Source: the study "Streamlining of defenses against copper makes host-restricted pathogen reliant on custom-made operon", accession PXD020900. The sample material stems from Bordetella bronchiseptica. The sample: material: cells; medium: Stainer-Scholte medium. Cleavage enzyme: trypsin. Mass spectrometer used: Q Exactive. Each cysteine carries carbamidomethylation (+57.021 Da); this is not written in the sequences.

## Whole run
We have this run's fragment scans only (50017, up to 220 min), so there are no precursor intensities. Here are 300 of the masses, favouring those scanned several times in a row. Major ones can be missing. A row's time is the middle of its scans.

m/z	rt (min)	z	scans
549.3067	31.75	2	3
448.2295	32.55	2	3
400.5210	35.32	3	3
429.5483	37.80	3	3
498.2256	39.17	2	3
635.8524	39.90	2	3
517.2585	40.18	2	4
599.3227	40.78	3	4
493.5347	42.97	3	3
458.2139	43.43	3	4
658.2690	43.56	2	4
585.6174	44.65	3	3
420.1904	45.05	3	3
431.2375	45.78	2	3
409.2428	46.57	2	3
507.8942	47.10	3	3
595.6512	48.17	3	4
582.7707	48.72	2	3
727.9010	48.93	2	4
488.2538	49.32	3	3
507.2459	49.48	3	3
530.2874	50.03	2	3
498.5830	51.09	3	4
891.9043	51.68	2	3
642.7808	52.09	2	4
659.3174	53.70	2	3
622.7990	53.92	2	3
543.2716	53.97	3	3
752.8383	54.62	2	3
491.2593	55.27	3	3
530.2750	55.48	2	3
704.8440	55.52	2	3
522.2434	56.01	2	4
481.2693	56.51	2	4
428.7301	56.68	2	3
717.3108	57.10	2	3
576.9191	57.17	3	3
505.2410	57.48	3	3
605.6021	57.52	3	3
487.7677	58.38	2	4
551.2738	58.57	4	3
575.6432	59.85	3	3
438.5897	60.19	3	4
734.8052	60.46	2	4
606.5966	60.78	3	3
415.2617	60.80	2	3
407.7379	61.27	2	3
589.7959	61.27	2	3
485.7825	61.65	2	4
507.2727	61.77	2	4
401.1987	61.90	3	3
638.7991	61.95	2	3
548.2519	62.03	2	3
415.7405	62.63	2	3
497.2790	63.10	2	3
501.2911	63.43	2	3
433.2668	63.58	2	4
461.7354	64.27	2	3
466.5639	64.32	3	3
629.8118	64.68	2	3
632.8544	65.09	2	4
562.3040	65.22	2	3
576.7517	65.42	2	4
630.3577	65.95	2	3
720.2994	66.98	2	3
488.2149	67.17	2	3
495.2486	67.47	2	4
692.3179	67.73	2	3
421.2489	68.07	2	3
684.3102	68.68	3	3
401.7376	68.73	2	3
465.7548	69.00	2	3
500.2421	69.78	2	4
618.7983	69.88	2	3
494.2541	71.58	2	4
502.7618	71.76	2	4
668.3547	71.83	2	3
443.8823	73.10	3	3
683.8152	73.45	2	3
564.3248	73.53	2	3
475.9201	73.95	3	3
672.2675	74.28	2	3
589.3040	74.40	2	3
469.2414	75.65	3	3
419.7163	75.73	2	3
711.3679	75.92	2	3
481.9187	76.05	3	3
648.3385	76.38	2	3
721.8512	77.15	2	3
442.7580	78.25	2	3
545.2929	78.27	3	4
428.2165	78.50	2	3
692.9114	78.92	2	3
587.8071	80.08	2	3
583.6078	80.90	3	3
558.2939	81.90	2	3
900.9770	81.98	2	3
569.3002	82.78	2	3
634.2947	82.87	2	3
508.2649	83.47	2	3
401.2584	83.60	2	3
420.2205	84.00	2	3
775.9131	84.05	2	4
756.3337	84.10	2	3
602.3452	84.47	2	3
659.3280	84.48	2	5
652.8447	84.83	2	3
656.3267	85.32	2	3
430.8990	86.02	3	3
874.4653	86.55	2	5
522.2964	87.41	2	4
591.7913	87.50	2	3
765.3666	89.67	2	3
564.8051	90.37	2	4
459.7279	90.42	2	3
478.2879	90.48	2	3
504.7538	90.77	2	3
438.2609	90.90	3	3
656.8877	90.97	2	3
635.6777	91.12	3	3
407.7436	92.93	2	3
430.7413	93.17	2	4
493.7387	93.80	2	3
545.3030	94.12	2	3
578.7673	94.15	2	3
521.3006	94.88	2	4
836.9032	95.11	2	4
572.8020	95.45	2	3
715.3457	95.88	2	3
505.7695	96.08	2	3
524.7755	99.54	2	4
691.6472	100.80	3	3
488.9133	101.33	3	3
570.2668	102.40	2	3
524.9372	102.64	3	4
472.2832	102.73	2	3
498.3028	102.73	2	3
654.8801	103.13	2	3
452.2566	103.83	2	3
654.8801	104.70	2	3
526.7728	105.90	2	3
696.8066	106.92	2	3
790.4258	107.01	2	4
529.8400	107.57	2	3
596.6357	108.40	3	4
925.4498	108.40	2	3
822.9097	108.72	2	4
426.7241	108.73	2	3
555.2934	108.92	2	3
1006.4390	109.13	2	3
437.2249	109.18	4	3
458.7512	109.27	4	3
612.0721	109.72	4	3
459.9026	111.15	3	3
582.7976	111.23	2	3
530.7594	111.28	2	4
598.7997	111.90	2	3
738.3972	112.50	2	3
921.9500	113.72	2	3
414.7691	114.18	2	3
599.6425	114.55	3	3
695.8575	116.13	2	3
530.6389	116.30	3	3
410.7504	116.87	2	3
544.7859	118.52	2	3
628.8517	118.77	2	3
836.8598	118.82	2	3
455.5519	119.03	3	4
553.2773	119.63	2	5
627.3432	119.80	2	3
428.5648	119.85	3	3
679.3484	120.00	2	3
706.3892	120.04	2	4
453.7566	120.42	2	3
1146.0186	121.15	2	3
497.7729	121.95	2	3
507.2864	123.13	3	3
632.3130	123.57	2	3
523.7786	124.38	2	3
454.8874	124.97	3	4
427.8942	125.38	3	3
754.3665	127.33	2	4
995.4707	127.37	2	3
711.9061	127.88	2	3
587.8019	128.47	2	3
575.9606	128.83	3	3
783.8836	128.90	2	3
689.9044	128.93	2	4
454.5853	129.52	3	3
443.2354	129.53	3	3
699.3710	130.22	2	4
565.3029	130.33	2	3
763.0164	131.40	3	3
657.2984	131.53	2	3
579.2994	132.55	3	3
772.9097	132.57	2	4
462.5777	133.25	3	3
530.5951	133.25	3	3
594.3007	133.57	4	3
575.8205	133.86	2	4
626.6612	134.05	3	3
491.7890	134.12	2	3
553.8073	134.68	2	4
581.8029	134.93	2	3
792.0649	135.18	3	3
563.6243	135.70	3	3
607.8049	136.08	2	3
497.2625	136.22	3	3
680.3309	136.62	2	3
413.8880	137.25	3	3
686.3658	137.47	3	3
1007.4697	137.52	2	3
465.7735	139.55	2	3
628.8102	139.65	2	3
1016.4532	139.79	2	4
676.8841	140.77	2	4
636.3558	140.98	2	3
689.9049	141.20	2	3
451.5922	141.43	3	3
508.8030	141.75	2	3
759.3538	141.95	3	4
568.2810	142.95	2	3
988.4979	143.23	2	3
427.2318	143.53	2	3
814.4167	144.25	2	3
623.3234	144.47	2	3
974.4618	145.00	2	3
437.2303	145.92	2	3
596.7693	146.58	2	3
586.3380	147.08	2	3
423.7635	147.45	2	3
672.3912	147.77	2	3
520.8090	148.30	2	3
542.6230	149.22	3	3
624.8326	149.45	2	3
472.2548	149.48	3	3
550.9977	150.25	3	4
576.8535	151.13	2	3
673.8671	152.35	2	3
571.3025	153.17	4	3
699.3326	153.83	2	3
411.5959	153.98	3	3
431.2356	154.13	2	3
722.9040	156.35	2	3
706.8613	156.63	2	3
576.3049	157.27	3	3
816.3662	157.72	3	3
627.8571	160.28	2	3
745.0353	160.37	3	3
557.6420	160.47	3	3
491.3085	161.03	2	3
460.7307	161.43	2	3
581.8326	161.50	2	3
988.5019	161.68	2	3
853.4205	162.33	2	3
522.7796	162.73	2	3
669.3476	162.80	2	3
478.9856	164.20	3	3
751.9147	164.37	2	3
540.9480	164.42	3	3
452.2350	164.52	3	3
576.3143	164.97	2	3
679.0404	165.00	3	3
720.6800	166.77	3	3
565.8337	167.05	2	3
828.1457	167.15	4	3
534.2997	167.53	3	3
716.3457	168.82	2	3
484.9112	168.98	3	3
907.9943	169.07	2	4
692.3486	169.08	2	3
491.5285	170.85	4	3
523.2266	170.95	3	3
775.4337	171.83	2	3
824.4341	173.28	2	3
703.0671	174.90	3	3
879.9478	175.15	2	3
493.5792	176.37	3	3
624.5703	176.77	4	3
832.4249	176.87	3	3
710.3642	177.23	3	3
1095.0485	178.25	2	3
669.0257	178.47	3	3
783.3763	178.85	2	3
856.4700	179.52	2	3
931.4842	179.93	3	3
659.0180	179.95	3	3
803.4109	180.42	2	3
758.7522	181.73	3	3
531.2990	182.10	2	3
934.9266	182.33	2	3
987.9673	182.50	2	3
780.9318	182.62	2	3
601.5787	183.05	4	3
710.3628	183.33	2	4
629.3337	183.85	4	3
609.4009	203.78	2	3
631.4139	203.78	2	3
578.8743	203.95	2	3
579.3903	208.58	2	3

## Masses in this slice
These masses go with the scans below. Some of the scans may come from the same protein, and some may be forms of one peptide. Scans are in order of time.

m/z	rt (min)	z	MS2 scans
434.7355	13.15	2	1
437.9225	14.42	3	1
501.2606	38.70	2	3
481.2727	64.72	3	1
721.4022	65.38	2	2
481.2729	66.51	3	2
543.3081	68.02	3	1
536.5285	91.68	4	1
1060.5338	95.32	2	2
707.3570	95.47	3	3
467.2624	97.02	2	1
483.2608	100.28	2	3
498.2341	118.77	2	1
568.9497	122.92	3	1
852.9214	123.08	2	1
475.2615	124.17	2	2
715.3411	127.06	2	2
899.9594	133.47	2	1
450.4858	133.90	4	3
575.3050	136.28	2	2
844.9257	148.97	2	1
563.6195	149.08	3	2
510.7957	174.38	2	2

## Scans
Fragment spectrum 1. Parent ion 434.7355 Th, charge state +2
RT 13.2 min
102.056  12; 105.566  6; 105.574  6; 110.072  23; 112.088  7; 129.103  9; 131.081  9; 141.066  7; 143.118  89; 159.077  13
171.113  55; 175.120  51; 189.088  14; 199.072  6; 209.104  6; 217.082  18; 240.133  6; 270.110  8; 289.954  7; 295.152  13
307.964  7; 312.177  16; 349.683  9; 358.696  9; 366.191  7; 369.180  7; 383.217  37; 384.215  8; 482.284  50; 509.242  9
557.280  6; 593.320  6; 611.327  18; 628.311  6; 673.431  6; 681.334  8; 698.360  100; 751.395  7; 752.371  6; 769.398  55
Interpreted peaks:
  175.120 y1 +R
  312.177 y2 +H
  383.217 y3 +A
  482.284 y4 +V
  611.327 y5 +E
  698.360 y6 +S
  349.683 y6^2
  769.398 y7 +A
  171.113 b2 +VA
  295.152 y2-NH3
  366.191 y3-NH3
  593.320 y5-H2O
  681.334 y6-NH3
  752.371 y7-NH3
  240.133 b3-H2O
  369.180 b4-H2O
  143.118 a2
  131.081 AS-CO internal
  141.066 AS-H2O internal
  159.077 AS internal
  189.088 SE-CO internal
  199.072 SE-H2O internal
  209.104 AH internal
  217.082 SE internal
  102.056 imm E
  110.072 imm H
  112.088 imm R-NH3
ID: VASEVAHR
Match confidence: confident
Protein: Large ribosomal subunit protein uL13 (rplM, Q7WFC3)

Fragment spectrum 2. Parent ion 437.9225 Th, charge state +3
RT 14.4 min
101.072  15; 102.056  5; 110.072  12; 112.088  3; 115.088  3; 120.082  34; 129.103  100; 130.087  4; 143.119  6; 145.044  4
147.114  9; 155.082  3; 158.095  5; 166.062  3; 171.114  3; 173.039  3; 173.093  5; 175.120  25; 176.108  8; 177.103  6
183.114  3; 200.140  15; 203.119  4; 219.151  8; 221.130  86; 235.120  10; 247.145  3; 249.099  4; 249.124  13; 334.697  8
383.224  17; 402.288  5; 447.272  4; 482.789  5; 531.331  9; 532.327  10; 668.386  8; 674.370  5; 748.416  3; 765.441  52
Interpreted peaks:
  175.120 y1 +R
  402.288 y3 +VK
  531.331 y4 +E
  668.386 y5 +H
  334.697 y5^2
  765.441 y6 +P
  383.224 y6^2
  447.272 y7^2 +K
  482.789 y8^2 +A
  532.327 y9^2 +V
  249.124 b2 +TF
  158.095 y1-NH3
  748.416 y6-NH3
  221.130 a2
  143.119 VA-CO internal
  171.114 VA internal
  200.140 AK internal
  219.151 FV-CO internal
  235.120 PH internal
  247.145 FV internal
  102.056 imm E
  110.072 imm H
  112.088 imm R-NH3
  120.082 imm F
ID: TFVAKPHEVKR
Match confidence: confident
Protein: Large ribosomal subunit protein uL13 (rplM, Q7WFC3)

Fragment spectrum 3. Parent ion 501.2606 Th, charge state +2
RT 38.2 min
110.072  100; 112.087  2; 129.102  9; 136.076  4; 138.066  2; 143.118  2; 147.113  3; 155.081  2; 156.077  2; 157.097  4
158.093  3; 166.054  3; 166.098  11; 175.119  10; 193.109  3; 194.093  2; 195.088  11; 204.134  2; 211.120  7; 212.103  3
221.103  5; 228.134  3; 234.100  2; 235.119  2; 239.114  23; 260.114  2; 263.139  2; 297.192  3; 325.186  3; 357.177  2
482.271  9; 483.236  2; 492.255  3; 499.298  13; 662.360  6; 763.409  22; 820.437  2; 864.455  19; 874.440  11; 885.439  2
Interpreted peaks:
  175.119 y1 +R
  499.298 y5
  662.360 y6 +Y
  763.409 y7 +T
  864.455 y8 +T
  239.114 b2 +HT
  158.093 y1-NH3
  482.271 y5-NH3
  221.103 b2-H2O
  211.120 a2
  492.255 precursor-H2O^2
  155.081 PG internal
  212.103 PGG internal
  228.134 GGI internal
  325.186 PGGI internal
  110.072 imm H
  112.087 imm R-NH3
  136.076 imm Y
ID: HTTYPGGIR
Match confidence: confident
Protein: Large ribosomal subunit protein uL13 (rplM, Q7WFC3)

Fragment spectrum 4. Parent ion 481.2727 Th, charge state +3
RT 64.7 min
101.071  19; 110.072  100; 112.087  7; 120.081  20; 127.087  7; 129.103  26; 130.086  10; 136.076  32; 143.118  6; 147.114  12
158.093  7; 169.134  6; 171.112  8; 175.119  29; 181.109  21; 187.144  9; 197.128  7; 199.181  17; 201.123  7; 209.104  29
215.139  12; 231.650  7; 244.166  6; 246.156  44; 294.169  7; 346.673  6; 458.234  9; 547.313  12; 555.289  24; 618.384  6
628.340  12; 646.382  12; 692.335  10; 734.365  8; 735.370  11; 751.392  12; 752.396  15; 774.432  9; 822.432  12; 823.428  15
Interpreted peaks:
  175.119 y1 +R
  246.156 y2 +A
  458.234 y4 +PD
  555.289 y5 +P
  294.169 b2 +RH
  547.313 b5 +PVG
  646.382 b6 +V
  774.432 b7 +Q
  158.093 y1-NH3
  618.384 a6
  169.134 PV-CO internal
  197.128 PV internal
  101.071 imm Q
  110.072 imm H
  112.087 imm R-NH3
ID: RHPVGVQLPPDAR
Match confidence: confident
Protein: PF06073 family protein (L490_0143, A0ABR4RJI6)

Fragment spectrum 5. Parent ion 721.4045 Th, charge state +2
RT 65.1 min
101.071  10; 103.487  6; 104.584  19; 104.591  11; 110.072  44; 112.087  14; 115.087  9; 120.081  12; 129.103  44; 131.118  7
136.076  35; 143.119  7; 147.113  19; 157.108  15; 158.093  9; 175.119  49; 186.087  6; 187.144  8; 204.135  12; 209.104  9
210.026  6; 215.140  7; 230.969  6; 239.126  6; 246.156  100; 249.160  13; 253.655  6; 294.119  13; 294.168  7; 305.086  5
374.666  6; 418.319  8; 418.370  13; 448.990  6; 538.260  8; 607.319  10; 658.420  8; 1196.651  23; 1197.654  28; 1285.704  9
Same neutral mass as scan 4, at another charge and at about the same time. Shared peaks include that scan's b2, y1 and y2.
Interpreted peaks:
  175.119 y1 +R
  246.156 y2 +A
  1285.704 y12
  294.168 b2 +RH
  1196.651 b11
  157.108 y1-H2O
  158.093 y1-NH3
  538.260 y5-NH3
  101.071 imm Q
  110.072 imm H
  112.087 imm R-NH3
  1197.654 b11 M+1
ID: RHPVGVQLPPDAR
Match confidence: fairly confident
Protein: PF06073 family protein (L490_0143, A0ABR4RJI6)

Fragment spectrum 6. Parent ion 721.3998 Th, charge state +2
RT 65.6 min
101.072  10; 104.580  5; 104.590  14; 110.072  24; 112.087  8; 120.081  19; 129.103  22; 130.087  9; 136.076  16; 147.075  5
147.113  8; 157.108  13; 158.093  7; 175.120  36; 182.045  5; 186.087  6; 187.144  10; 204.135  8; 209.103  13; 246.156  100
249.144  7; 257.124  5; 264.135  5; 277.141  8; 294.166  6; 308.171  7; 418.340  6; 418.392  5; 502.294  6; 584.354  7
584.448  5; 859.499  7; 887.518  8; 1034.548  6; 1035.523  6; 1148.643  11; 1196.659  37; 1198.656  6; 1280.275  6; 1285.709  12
The same precursor as scan 5. Shared peaks include scan 5's b2, b11, y1, y2 and y12.
Interpreted peaks:
  175.120 y1 +R
  246.156 y2 +A
  1148.643 y11
  1285.709 y12 +H
  294.166 b2 +RH
  887.518 b8
  1196.659 b11 +PPD
  157.108 y1-H2O
  158.093 y1-NH3
  1034.548 y10-NH3
  277.141 b2-NH3
  101.072 imm Q
  110.072 imm H
  112.087 imm R-NH3
ID: RHPVGVQLPPDAR
Match confidence: fairly confident
Protein: PF06073 family protein (L490_0143, A0ABR4RJI6)

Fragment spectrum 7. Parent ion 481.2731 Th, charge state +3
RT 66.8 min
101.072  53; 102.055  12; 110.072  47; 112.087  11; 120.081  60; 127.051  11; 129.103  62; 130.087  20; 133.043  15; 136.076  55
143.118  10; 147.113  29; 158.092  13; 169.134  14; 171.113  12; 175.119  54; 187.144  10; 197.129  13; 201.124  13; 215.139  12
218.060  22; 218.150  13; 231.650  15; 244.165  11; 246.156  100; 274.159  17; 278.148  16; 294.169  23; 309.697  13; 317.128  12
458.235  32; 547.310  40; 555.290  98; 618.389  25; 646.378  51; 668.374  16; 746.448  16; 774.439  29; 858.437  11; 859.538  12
The same precursor as scan 4, but 2 min later. Recurring here: scan 4's b2, b5, b6, b7, y1, y2, y4 and y5.
Interpreted peaks:
  175.119 y1 +R
  246.156 y2 +A
  458.235 y4 +PD
  555.290 y5 +P
  278.148 y5^2
  668.374 y6 +L
  294.169 b2 +RH
  547.310 b5 +PVG
  274.159 b5^2
  646.378 b6 +V
  774.439 b7 +Q
  158.092 y1-NH3
  618.389 a6
  746.448 a7
  169.134 PV-CO internal
  197.129 PV internal
  101.072 imm Q
  110.072 imm H
  112.087 imm R-NH3
ID: RHPVGVQLPPDAR
Match confidence: confident
Protein: PF06073 family protein (L490_0143, A0ABR4RJI6)

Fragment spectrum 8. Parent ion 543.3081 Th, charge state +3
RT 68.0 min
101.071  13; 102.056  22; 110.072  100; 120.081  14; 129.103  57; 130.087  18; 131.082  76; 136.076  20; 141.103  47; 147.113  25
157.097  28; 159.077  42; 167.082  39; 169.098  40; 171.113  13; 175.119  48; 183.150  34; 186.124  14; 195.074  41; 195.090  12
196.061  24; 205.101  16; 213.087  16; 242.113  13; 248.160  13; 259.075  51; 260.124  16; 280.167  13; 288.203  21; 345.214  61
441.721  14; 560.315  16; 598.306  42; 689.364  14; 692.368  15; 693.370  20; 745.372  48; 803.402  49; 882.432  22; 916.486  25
Interpreted peaks: no ion series assigned
ID: no confident match

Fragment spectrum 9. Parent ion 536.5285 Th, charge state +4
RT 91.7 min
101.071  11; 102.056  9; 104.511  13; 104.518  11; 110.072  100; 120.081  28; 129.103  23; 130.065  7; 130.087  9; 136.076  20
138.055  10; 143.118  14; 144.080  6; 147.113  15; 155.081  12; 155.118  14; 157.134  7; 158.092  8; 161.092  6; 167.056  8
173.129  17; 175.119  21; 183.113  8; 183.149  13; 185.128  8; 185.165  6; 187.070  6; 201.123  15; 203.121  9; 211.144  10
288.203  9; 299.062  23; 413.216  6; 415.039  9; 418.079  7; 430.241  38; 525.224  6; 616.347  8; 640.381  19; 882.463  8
Interpreted peaks:
  175.119 y1 +R
  430.241 y4 +PGT
  640.381 y6 +PL
  201.123 b2 +LS
  158.092 y1-NH3
  413.216 y4-NH3
  183.113 b2-H2O
  173.129 a2
  155.081 PG internal
  183.149 PL-CO internal
  211.144 PL internal
  110.072 imm H
  136.076 imm Y
ID: LSLVHTYHPASCHPLPGTR
Match confidence: tentative
Protein: Phytanoyl-CoA dioxygenase PhyH (L490_0187, A0ABR4RJH7), if the peptide is right

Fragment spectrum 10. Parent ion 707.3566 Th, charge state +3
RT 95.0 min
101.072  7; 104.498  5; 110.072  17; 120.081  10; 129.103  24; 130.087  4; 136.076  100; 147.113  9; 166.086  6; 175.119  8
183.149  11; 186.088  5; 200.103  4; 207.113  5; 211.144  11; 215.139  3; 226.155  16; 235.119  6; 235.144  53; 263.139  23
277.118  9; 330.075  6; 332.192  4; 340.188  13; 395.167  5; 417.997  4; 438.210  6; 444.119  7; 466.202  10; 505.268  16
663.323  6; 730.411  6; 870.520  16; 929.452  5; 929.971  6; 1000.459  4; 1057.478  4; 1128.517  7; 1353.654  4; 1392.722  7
Interpreted peaks:
  166.086 y1 +F
  505.268 y4 +PLE
  730.411 y6 +PK
  1392.722 y12
  929.452 y17^2
  263.139 b2 +VY
  277.118 y2-H2O
  235.144 a2
  183.149 PL-CO internal
  200.103 AQ internal
  211.144 PL internal
  226.155 PK internal
  235.119 HP internal
  340.188 PLE internal
  395.167 GAEH internal
  438.210 HTAQ internal
  663.323 PHTAQQ internal
  101.072 imm Q
  110.072 imm H
  120.081 imm F
  136.076 imm Y
ID: VYAGAEHPHTAQQPKPLEF
Match confidence: fairly confident
Protein: Large ribosomal subunit protein uL13 (rplM, Q7WFC3)

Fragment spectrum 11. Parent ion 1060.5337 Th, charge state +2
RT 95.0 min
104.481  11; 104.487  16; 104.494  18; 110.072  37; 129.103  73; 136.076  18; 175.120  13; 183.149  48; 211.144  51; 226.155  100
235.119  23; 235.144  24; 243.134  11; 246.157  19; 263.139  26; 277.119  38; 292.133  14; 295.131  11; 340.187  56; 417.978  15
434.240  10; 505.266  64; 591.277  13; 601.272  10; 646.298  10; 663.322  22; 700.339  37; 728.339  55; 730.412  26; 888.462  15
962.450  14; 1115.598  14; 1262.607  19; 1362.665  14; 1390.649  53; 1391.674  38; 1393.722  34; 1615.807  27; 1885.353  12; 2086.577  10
The same neutral mass as scan 10, in a different charge state and at about the same time. Recurring here: that scan's b2, y4 and y6.
Interpreted peaks:
  295.131 y2 +EF
  505.266 y4 +PL
  730.412 y6 +PK
  263.139 b2 +VY
  591.277 b6
  728.339 b7 +H
  962.450 b9 +PH
  1262.607 b12 +TAQ
  1390.649 b13 +Q
  1615.807 b15 +PK
  277.119 y2-H2O
  235.144 a2
  700.339 a7
  1362.665 a13
  340.187 PLE internal
  663.322 PHTAQQ internal
  110.072 imm H
  136.076 imm Y
ID: VYAGAEHPHTAQQPKPLEF
Match confidence: fairly confident
Protein: Large ribosomal subunit protein uL13 (rplM, Q7WFC3)

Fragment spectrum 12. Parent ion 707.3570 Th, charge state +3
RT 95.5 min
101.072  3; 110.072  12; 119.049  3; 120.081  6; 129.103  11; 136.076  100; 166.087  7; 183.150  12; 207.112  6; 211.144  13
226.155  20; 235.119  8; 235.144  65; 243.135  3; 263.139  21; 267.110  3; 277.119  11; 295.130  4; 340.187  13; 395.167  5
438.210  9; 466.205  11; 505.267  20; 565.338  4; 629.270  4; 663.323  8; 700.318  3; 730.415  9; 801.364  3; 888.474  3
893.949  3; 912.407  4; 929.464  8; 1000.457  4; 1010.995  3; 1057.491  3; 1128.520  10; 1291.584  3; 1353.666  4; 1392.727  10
The same precursor as scan 10. Shared peaks include scan 10's b2, y1, y4, y6, y12 and y17^2.
Interpreted peaks:
  166.087 y1 +F
  295.130 y2 +E
  505.267 y4 +PL
  730.415 y6 +PK
  1392.727 y12
  893.949 y16^2
  929.464 y17^2 +A
  1010.995 y18^2 +Y
  263.139 b2 +VY
  277.119 y2-H2O
  235.144 a2
  183.150 PL-CO internal
  211.144 PL internal
  226.155 PK internal
  235.119 HP internal
  243.135 LE internal
  267.110 EH internal
  340.187 PLE internal
  395.167 GAEH internal
  438.210 HTAQ internal
  565.338 PKPLE internal
  663.323 PHTAQQ internal
  101.072 imm Q
  110.072 imm H
  120.081 imm F
  136.076 imm Y
ID: VYAGAEHPHTAQQPKPLEF
Match confidence: fairly confident
Protein: Large ribosomal subunit protein uL13 (rplM, Q7WFC3)

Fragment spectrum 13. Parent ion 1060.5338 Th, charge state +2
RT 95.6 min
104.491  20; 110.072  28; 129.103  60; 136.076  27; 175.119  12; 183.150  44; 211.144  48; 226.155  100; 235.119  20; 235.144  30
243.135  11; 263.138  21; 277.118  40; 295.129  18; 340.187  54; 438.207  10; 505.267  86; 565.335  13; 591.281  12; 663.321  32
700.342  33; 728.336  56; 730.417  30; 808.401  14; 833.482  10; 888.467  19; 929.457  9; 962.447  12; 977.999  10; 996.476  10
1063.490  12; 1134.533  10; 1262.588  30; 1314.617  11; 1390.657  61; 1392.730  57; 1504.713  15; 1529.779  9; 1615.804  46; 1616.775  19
The same precursor as scan 11. Shared peaks include that scan's b7, b9, b12, b13, b15, y2, y4 and y6.
Interpreted peaks:
  295.129 y2 +EF
  505.267 y4 +PL
  730.417 y6 +PK
  1392.730 y12
  1529.779 y13 +H
  929.457 y17^2
  263.138 b2 +VY
  591.281 b6
  728.336 b7 +H
  962.447 b9 +PH
  1063.490 b10 +T
  1134.533 b11 +A
  1262.588 b12 +Q
  1390.657 b13 +Q
  1615.804 b15 +PK
  808.401 b15^2
  977.999 b18^2 +PLE
  277.118 y2-H2O
  235.144 a2
  700.342 a7
  183.150 PL-CO internal
  211.144 PL internal
  226.155 PK internal
  235.119 HP internal
  243.135 LE internal
  340.187 PLE internal
  438.207 HTAQ internal
  565.335 PKPLE internal
  663.321 PHTAQQ internal
  110.072 imm H
  136.076 imm Y
ID: VYAGAEHPHTAQQPKPLEF
Match confidence: confident
Protein: Large ribosomal subunit protein uL13 (rplM, Q7WFC3)

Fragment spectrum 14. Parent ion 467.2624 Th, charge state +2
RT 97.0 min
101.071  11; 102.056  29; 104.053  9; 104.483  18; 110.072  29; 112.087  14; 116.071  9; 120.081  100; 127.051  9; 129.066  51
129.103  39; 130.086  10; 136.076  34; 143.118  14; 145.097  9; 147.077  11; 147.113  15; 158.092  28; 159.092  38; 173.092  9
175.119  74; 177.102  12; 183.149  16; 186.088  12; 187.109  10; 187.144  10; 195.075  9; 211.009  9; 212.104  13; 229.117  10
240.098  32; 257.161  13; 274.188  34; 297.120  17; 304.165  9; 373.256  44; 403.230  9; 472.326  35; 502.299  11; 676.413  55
Interpreted peaks:
  175.119 y1 +R
  274.188 y2 +V
  373.256 y3 +V
  472.326 y4 +V
  676.413 y6 +GF
  158.092 y1-NH3
  257.161 y2-NH3
  240.098 b2-H2O
  297.120 b3-H2O
  102.056 a1
  186.088 QG internal
  304.165 GFV internal
  101.071 imm Q
  112.087 imm R-NH3
  120.081 imm F
ID: EQGFVVVR
Match confidence: confident
Protein: Phytanoyl-CoA dioxygenase PhyH (L490_0187, A0ABR4RJH7)

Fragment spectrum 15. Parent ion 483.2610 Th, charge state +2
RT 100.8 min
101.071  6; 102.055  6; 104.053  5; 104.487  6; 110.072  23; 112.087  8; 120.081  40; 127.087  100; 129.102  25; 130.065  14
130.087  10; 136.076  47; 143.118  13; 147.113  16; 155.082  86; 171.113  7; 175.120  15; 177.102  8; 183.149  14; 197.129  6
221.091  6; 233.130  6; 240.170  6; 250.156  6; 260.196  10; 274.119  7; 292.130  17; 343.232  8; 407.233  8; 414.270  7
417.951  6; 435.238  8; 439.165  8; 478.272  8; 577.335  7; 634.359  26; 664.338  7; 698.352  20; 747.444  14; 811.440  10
Interpreted peaks:
  147.113 y1 +K
  260.196 y2 +I
  407.233 y3 +M[Oxidation]
  478.272 y4 +A
  698.352 y6 +GY
  811.440 y7 +L
  155.082 b2 +GP
  129.102 y1-H2O
  130.087 y1-NH3
  343.232 y3-CH4SO
  414.270 y4-CH4SO
  577.335 y5-CH4SO
  634.359 y6-CH4SO
  747.444 y7-CH4SO
  250.156 b3-H2O
  127.087 a2
  240.170 a3
  143.118 LG-CO internal
  171.113 LG internal
  221.091 GY internal
  292.130 GYA internal
  439.165 GYAM[Oxidation] internal
  104.053 imm M
  136.076 imm Y
ID: GPLGYAM[Oxidation]IK
Match confidence: confident
Protein: Large ribosomal subunit protein uL13 (rplM, Q7WFC3)

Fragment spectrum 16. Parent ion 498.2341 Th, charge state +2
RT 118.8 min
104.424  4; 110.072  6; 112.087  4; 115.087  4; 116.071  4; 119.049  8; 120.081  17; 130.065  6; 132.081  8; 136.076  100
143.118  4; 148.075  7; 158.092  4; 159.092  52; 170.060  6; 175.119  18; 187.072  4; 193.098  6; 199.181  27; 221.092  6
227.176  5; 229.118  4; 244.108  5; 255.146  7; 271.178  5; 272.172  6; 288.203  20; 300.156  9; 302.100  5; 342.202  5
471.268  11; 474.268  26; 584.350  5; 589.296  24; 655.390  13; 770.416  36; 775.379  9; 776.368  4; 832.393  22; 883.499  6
Interpreted peaks:
  175.119 y1 +R
  288.203 y2 +L
  474.268 y4 +GE
  589.296 y5 +D
  775.379 y6 +W
  832.393 y7 +G
  221.092 b2 +YG
  158.092 y1-NH3
  271.178 y2-NH3
  193.098 a2
  187.072 GE internal
  244.108 GW internal
  300.156 GEL internal
  302.100 DGE internal
  112.087 imm R-NH3
  136.076 imm Y
  159.092 imm W
ID: YGWDGELR
Match confidence: confident
Protein: PF06073 family protein (L490_0143, A0ABR4RJI6)

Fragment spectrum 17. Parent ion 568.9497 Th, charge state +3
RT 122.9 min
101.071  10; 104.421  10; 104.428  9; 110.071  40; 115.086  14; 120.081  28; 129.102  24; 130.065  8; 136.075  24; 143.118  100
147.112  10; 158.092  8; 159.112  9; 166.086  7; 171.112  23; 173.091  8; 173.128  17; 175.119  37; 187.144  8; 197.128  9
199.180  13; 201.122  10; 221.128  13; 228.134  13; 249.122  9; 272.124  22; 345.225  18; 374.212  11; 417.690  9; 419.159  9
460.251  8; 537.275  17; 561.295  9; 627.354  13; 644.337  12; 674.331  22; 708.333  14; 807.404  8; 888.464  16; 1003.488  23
Interpreted peaks:
  175.119 y1 +R
  374.212 y3 +QA
  537.275 y4 +Y
  674.331 y5 +H
  888.464 y7 +TI
  1003.488 y8 +D
  171.112 b2 +AV
  228.134 b3 +G
  158.092 y1-NH3
  143.118 a2
  272.124 VGD internal
  419.159 GDVM[Oxidation] internal
  101.071 imm Q
  110.071 imm H
  136.075 imm Y
ID: AVGDVM[Oxidation]IDTIHYQAR
Match confidence: confident
Protein: PF06073 family protein (L490_0143, A0ABR4RJI6)

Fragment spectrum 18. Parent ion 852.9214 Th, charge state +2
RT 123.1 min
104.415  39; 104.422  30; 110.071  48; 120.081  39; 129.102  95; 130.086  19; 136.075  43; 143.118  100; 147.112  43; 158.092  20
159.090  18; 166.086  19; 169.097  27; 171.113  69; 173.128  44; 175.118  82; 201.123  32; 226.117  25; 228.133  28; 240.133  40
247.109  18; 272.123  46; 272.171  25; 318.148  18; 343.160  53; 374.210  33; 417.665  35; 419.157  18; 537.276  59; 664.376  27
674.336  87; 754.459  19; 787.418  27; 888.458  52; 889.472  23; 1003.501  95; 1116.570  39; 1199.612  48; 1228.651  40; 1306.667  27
Same neutral mass as scan 17, at another charge and at about the same time. The peaks in common include scan 17's b2, b3, y1, y3, y4, y5, y7 and y8.
Interpreted peaks:
  175.118 y1 +R
  374.210 y3 +QA
  537.276 y4 +Y
  674.336 y5 +H
  787.418 y6 +I
  888.458 y7 +T
  1003.501 y8 +D
  1116.570 y9 +I
  171.113 b2 +AV
  228.133 b3 +G
  343.160 b4 +D
  158.092 y1-NH3
  1199.612 y10-CH4SO
  143.118 a2
  247.109 VM[Oxidation] internal
  272.123 VGD internal
  419.157 GDVM[Oxidation] internal
  110.071 imm H
  136.075 imm Y
ID: AVGDVM[Oxidation]IDTIHYQAR
Match confidence: confident
Protein: PF06073 family protein (L490_0143, A0ABR4RJI6)

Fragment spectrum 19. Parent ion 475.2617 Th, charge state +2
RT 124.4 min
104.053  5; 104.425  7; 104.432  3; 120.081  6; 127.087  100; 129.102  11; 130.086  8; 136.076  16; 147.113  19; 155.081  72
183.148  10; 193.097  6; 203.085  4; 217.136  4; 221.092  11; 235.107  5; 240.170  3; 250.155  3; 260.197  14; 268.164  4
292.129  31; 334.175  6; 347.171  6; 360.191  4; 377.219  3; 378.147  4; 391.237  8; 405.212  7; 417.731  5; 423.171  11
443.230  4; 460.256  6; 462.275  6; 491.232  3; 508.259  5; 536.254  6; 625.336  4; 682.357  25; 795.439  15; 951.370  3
Relative to scan 15, the neutral mass is about 16.00 Da lighter. Recurring here: that scan's b2, y1 and y2. Shifted by that mass: scan 15's y3 to 391.237, y4 to 462.275, y6 to 682.357, y7 to 795.439.
Interpreted peaks:
  147.113 y1 +K
  260.197 y2 +I
  391.237 y3 +M
  462.275 y4 +A
  625.336 y5 +Y
  682.357 y6 +G
  795.439 y7 +L
  155.081 b2 +GP
  268.164 b3 +L
  129.102 y1-H2O
  130.086 y1-NH3
  250.155 b3-H2O
  127.087 a2
  240.170 a3
  193.097 GY-CO internal
  203.085 AM internal
  221.092 GY internal
  235.107 YA internal
  292.129 GYA internal
  334.175 LGY internal
  405.212 LGYA internal
  423.171 GYAM internal
  104.053 imm M
  136.076 imm Y
ID: GPLGYAMIK
Match confidence: confident
Protein: Large ribosomal subunit protein uL13 (rplM, Q7WFC3)

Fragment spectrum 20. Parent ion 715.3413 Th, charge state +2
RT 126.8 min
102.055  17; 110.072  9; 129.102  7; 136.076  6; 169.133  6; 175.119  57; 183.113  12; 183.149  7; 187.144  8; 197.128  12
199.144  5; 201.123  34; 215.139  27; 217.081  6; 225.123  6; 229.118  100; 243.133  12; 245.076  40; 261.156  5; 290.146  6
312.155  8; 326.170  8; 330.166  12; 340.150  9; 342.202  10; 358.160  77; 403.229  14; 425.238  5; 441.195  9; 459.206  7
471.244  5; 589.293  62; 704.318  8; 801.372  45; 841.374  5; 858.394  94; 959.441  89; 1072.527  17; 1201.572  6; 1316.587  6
Interpreted peaks:
  175.119 y1 +R
  290.146 y2 +D
  403.229 y3 +L
  589.293 y5 +GE
  704.318 y6 +D
  801.372 y7 +P
  858.394 y8 +G
  959.441 y9 +T
  1072.527 y10 +L
  1201.572 y11 +E
  1316.587 y12 +D
  229.118 b2 +LD
  358.160 b3 +E
  471.244 b4 +L
  841.374 y8-NH3
  340.150 b3-H2O
  201.123 a2
  330.166 a3
  187.144 LT-CO internal
  197.128 LT-H2O internal
  215.139 LT internal
  217.081 DE-CO internal
  225.123 EL-H2O internal
  243.133 EL internal
  245.076 DE internal
  459.206 DELT internal
  102.055 imm E
ID: LDELTGPDGELDR
Match confidence: confident
Protein: PF06073 family protein (L490_0143, A0ABR4RJI6)

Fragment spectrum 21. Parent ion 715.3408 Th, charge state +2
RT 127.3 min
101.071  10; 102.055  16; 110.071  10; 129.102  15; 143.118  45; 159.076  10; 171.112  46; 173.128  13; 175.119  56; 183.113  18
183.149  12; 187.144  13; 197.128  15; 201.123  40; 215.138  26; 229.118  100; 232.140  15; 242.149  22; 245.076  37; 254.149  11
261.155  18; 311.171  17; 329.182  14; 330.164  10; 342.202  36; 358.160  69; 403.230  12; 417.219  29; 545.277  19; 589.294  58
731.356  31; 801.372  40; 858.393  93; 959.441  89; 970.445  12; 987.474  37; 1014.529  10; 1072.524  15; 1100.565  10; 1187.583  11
Same precursor as scan 20. Recurring here: scan 20's b3, y1, y3, y5, y7, y8, y9 and y10.
Interpreted peaks:
  175.119 y1 +R
  403.230 y3 +LD
  589.294 y5 +GE
  801.372 y7 +PD
  858.393 y8 +G
  959.441 y9 +T
  1072.524 y10 +L
  229.118 b2 +LD
  358.160 b3 +E
  201.123 a2
  330.164 a3
  159.076 TG internal
  187.144 LT-CO internal
  197.128 LT-H2O internal
  215.138 LT internal
  245.076 DE internal
  102.055 imm E
ID: LDELTGPDGELDR
Match confidence: confident
Protein: PF06073 family protein (L490_0143, A0ABR4RJI6)
Another precursor seems to contribute: GLASLQQWQGQGR (2+, m/z 714.87): b2 171.112, y2 232.140, b3 242.149, b4 329.182, y4 417.219, y5 545.277, y6 731.356, y8 987.474, y9 1100.565, y10 1187.583

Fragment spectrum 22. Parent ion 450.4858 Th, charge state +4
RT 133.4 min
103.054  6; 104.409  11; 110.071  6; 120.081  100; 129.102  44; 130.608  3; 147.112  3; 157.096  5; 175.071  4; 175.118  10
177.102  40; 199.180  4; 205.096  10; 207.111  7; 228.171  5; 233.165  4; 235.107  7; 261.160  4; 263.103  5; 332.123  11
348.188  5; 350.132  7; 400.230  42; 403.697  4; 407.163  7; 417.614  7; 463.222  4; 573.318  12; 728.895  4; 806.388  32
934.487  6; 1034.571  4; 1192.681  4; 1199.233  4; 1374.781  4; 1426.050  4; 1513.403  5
Interpreted peaks:
  175.118 y1 +R
  400.230 y3 +PQ
  806.388 y7
  403.697 y7^2
  934.487 y8 +K
  157.096 b2 +VG
  129.102 a2
  177.102 GF-CO internal
  205.096 GF internal
  207.111 SF-CO internal
  228.171 VK internal
  233.165 FL-CO internal
  235.107 SF internal
  261.160 FL internal
  263.103 FD internal
  332.123 FDS-H2O internal
  348.188 SFL internal
  350.132 FDS internal
  407.163 PGHD internal
  110.071 imm H
  120.081 imm F
ID: VGFDSFLVKPGHDPQR
Match confidence: fairly confident
Protein: PF06073 family protein (L490_0143, A0ABR4RJI6)

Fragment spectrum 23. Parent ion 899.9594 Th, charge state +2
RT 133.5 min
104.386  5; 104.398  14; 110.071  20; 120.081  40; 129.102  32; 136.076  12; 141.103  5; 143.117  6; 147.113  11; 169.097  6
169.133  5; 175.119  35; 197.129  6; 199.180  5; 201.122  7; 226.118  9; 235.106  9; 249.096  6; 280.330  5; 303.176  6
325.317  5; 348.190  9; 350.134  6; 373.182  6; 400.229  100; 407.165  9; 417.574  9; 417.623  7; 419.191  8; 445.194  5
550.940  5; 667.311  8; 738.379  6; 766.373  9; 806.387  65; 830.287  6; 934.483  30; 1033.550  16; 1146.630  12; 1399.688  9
Same neutral mass as scan 22, in a different charge state and at about the same time. Recurring here: scan 22's y1, y3, y7 and y8.
Interpreted peaks:
  175.119 y1 +R
  303.176 y2 +Q
  400.229 y3 +P
  806.387 y7
  934.483 y8 +K
  1033.550 y9 +V
  1146.630 y10 +L
  419.191 b4
  766.373 b7 +SFL
  1399.688 b13
  129.102 a2
  738.379 a7
  226.118 PQ internal
  235.106 SF internal
  348.190 SFL internal
  350.134 FDS internal
  407.165 PGHD internal
  110.071 imm H
  120.081 imm F
ID: VGFDSFLVKPGHDPQR
Match confidence: fairly confident
Protein: PF06073 family protein (L490_0143, A0ABR4RJI6)

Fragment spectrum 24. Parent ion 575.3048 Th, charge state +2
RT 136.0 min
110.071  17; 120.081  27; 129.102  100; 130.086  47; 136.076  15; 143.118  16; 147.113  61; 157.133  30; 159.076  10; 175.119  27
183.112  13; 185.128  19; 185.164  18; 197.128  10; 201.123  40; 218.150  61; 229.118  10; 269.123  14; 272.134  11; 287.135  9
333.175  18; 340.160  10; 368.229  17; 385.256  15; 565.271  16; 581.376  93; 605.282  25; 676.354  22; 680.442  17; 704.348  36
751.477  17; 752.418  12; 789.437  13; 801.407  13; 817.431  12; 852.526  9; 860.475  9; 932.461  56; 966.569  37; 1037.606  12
Interpreted peaks:
  147.113 y1 +K
  218.150 y2 +A
  333.175 y3 +D
  272.134 b2 +RD
  605.282 b4 +WF
  704.348 b5 +V
  817.431 b6 +I
  932.461 b7 +D
  129.102 y1-H2O
  130.086 y1-NH3
  201.123 y2-NH3
  676.354 a5
  789.437 a6
  120.081 imm F
ID: RDWFVIDAK
Match confidence: confident
Protein: Large ribosomal subunit protein uL13 (rplM, Q7WFC3)
Another precursor seems to contribute: LAGGTAVPVPLR (2+, m/z 575.85): y1 175.119, b2 185.128, y3 385.256, y5 581.376, y6 680.442, y7 751.477, y8 852.526, y10 966.569, y11 1037.606

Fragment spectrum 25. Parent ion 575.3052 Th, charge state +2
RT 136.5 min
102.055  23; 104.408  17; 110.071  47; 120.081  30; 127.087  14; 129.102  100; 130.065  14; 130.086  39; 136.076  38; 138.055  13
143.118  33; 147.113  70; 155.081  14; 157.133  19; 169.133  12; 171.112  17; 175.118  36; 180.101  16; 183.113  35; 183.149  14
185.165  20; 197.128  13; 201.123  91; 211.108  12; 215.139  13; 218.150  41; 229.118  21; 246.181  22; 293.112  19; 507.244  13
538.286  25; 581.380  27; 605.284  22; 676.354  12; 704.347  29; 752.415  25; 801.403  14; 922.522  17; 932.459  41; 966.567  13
Same precursor as scan 24. Shared peaks include scan 24's b4, b5, b7, y1 and y2.
Interpreted peaks:
  147.113 y1 +K
  218.150 y2 +A
  605.284 b4
  704.347 b5 +V
  932.459 b7 +ID
  129.102 y1-H2O
  130.086 y1-NH3
  201.123 y2-NH3
  676.354 a5
  120.081 imm F
ID: RDWFVIDAK
Match confidence: confident
Protein: Large ribosomal subunit protein uL13 (rplM, Q7WFC3)

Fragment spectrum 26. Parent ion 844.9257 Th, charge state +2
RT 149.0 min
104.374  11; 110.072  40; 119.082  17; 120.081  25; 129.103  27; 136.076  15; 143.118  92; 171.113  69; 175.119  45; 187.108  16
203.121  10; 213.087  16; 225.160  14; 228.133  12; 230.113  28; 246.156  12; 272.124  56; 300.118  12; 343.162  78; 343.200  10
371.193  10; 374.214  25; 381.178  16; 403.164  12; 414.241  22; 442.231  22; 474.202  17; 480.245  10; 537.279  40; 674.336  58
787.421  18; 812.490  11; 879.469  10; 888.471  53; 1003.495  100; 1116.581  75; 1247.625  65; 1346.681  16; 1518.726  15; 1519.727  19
Against scan 17, this peptide measures about 15.99 Da lighter. Shared peaks include that scan's b2, b3, y1, y3, y4, y5, y7 and y8.
Interpreted peaks:
  175.119 y1 +R
  246.156 y2 +A
  374.214 y3 +Q
  537.279 y4 +Y
  674.336 y5 +H
  787.421 y6 +I
  888.471 y7 +T
  1003.495 y8 +D
  1116.581 y9 +I
  1247.625 y10 +M
  1346.681 y11 +V
  1518.726 y13 +GD
  171.113 b2 +AV
  228.133 b3 +G
  343.162 b4 +D
  442.231 b5 +V
  143.118 a2
  272.124 VGD internal
  371.193 VGDV internal
  403.164 GDVM internal
  110.072 imm H
  136.076 imm Y
  1519.727 y13 M+1
ID: AVGDVMIDTIHYQAR
Match confidence: confident
Protein: PF06073 family protein (L490_0143, A0ABR4RJI6)

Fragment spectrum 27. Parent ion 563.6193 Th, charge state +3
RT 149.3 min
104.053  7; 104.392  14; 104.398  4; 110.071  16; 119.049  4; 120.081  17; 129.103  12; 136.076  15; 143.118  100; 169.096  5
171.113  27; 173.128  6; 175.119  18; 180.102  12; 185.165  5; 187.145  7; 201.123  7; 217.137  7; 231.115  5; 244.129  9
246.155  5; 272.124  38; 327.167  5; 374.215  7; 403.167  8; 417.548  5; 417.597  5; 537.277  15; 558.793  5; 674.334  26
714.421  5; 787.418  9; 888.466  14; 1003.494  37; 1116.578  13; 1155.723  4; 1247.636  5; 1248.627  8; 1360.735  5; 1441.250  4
Same neutral mass as scan 26, in a different charge state and at about the same time. Recurring here: scan 26's y2, y3, y4, y5, y6, y7, y8 and y9.
Interpreted peaks:
  175.119 y1 +R
  246.155 y2 +A
  374.215 y3 +Q
  537.277 y4 +Y
  674.334 y5 +H
  787.418 y6 +I
  888.466 y7 +T
  1003.494 y8 +D
  1116.578 y9 +I
  558.793 y9^2
  171.113 b2 +AV
  143.118 a2
  231.115 VM internal
  272.124 VGD internal
  104.053 imm M
  110.071 imm H
  136.076 imm Y
ID: AVGDVMIDTIHYQAR
Match confidence: confident
Protein: PF06073 family protein (L490_0143, A0ABR4RJI6)

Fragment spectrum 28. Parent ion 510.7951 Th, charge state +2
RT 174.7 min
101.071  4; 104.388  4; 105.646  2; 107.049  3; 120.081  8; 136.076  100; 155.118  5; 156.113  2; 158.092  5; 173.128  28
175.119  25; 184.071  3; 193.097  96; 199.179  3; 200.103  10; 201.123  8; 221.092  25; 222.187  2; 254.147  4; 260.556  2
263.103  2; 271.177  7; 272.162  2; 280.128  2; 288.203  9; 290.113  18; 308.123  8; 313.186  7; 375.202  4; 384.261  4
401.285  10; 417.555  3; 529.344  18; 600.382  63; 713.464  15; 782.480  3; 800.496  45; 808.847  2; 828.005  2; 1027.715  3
Interpreted peaks:
  175.119 y1 +R
  288.203 y2 +L
  401.285 y3 +L
  529.344 y4 +Q
  600.382 y5 +A
  713.464 y6 +L
  800.496 y7 +S
  221.092 b2 +GY
  308.123 b3 +S
  158.092 y1-NH3
  271.177 y2-NH3
  384.261 y3-NH3
  782.480 y7-H2O
  290.113 b3-H2O
  193.097 a2
  280.128 a3
  173.128 SL-CO internal
  200.103 AQ internal
  201.123 SL internal
  254.147 SLA-H2O internal
  272.162 SLA internal
  313.186 LAQ internal
  101.071 imm Q
  136.076 imm Y
ID: GYSLAQLLR
Match confidence: confident
Protein: PF06073 family protein (L490_0143, A0ABR4RJI6)

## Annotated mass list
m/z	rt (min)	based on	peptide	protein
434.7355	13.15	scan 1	VASEVAHR	rplM
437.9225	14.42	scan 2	TFVAKPHEVKR	rplM
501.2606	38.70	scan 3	HTTYPGGIR	rplM
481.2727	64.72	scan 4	RHPVGVQLPPDAR	PF06073 family protein (A0ABR4RJI6)
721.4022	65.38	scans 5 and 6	RHPVGVQLPPDAR	PF06073 family protein (A0ABR4RJI6)
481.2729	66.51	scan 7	RHPVGVQLPPDAR	PF06073 family protein (A0ABR4RJI6)
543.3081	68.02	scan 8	no label	-
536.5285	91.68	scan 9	LSLVHTYHPASCHPLPGTR (uncertain)	Phytanoyl-CoA dioxygenase PhyH (A0ABR4RJH7), if the peptide is right
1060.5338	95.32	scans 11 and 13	VYAGAEHPHTAQQPKPLEF	rplM
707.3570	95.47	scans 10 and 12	VYAGAEHPHTAQQPKPLEF	rplM
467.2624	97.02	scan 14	EQGFVVVR	Phytanoyl-CoA dioxygenase PhyH (A0ABR4RJH7)
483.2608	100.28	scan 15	GPLGYAM[Oxidation]IK	rplM
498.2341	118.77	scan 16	YGWDGELR	PF06073 family protein (A0ABR4RJI6)
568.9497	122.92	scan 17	AVGDVM[Oxidation]IDTIHYQAR	PF06073 family protein (A0ABR4RJI6)
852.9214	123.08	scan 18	AVGDVM[Oxidation]IDTIHYQAR	PF06073 family protein (A0ABR4RJI6)
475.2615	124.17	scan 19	GPLGYAMIK	rplM
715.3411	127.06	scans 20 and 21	LDELTGPDGELDR	PF06073 family protein (A0ABR4RJI6)
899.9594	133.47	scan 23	VGFDSFLVKPGHDPQR	PF06073 family protein (A0ABR4RJI6)
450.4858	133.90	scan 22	VGFDSFLVKPGHDPQR	PF06073 family protein (A0ABR4RJI6)
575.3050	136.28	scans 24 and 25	RDWFVIDAK	rplM
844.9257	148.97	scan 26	AVGDVMIDTIHYQAR	PF06073 family protein (A0ABR4RJI6)
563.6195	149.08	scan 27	AVGDVMIDTIHYQAR	PF06073 family protein (A0ABR4RJI6)
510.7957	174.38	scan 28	GYSLAQLLR	PF06073 family protein (A0ABR4RJI6)

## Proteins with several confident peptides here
- Scans 1, 2, 3, 10, 11, 12, 13, 15, 19, 24 and 25: 6 peptides of Large ribosomal subunit protein uL13 (rplM, Q7WFC3). These scans cover residues 3-21, 28-35, 77-85, 112-120 and 124-142 of its 142 residues.
- Scans 4, 5, 6, 7, 16, 17, 18, 20, 21, 22, 23, 26, 27 and 28: 6 peptides of PF06073 family protein (L490_0143, A0ABR4RJI6). These scans cover residues 60-85, 103-111 and 114-152 of its 174 residues.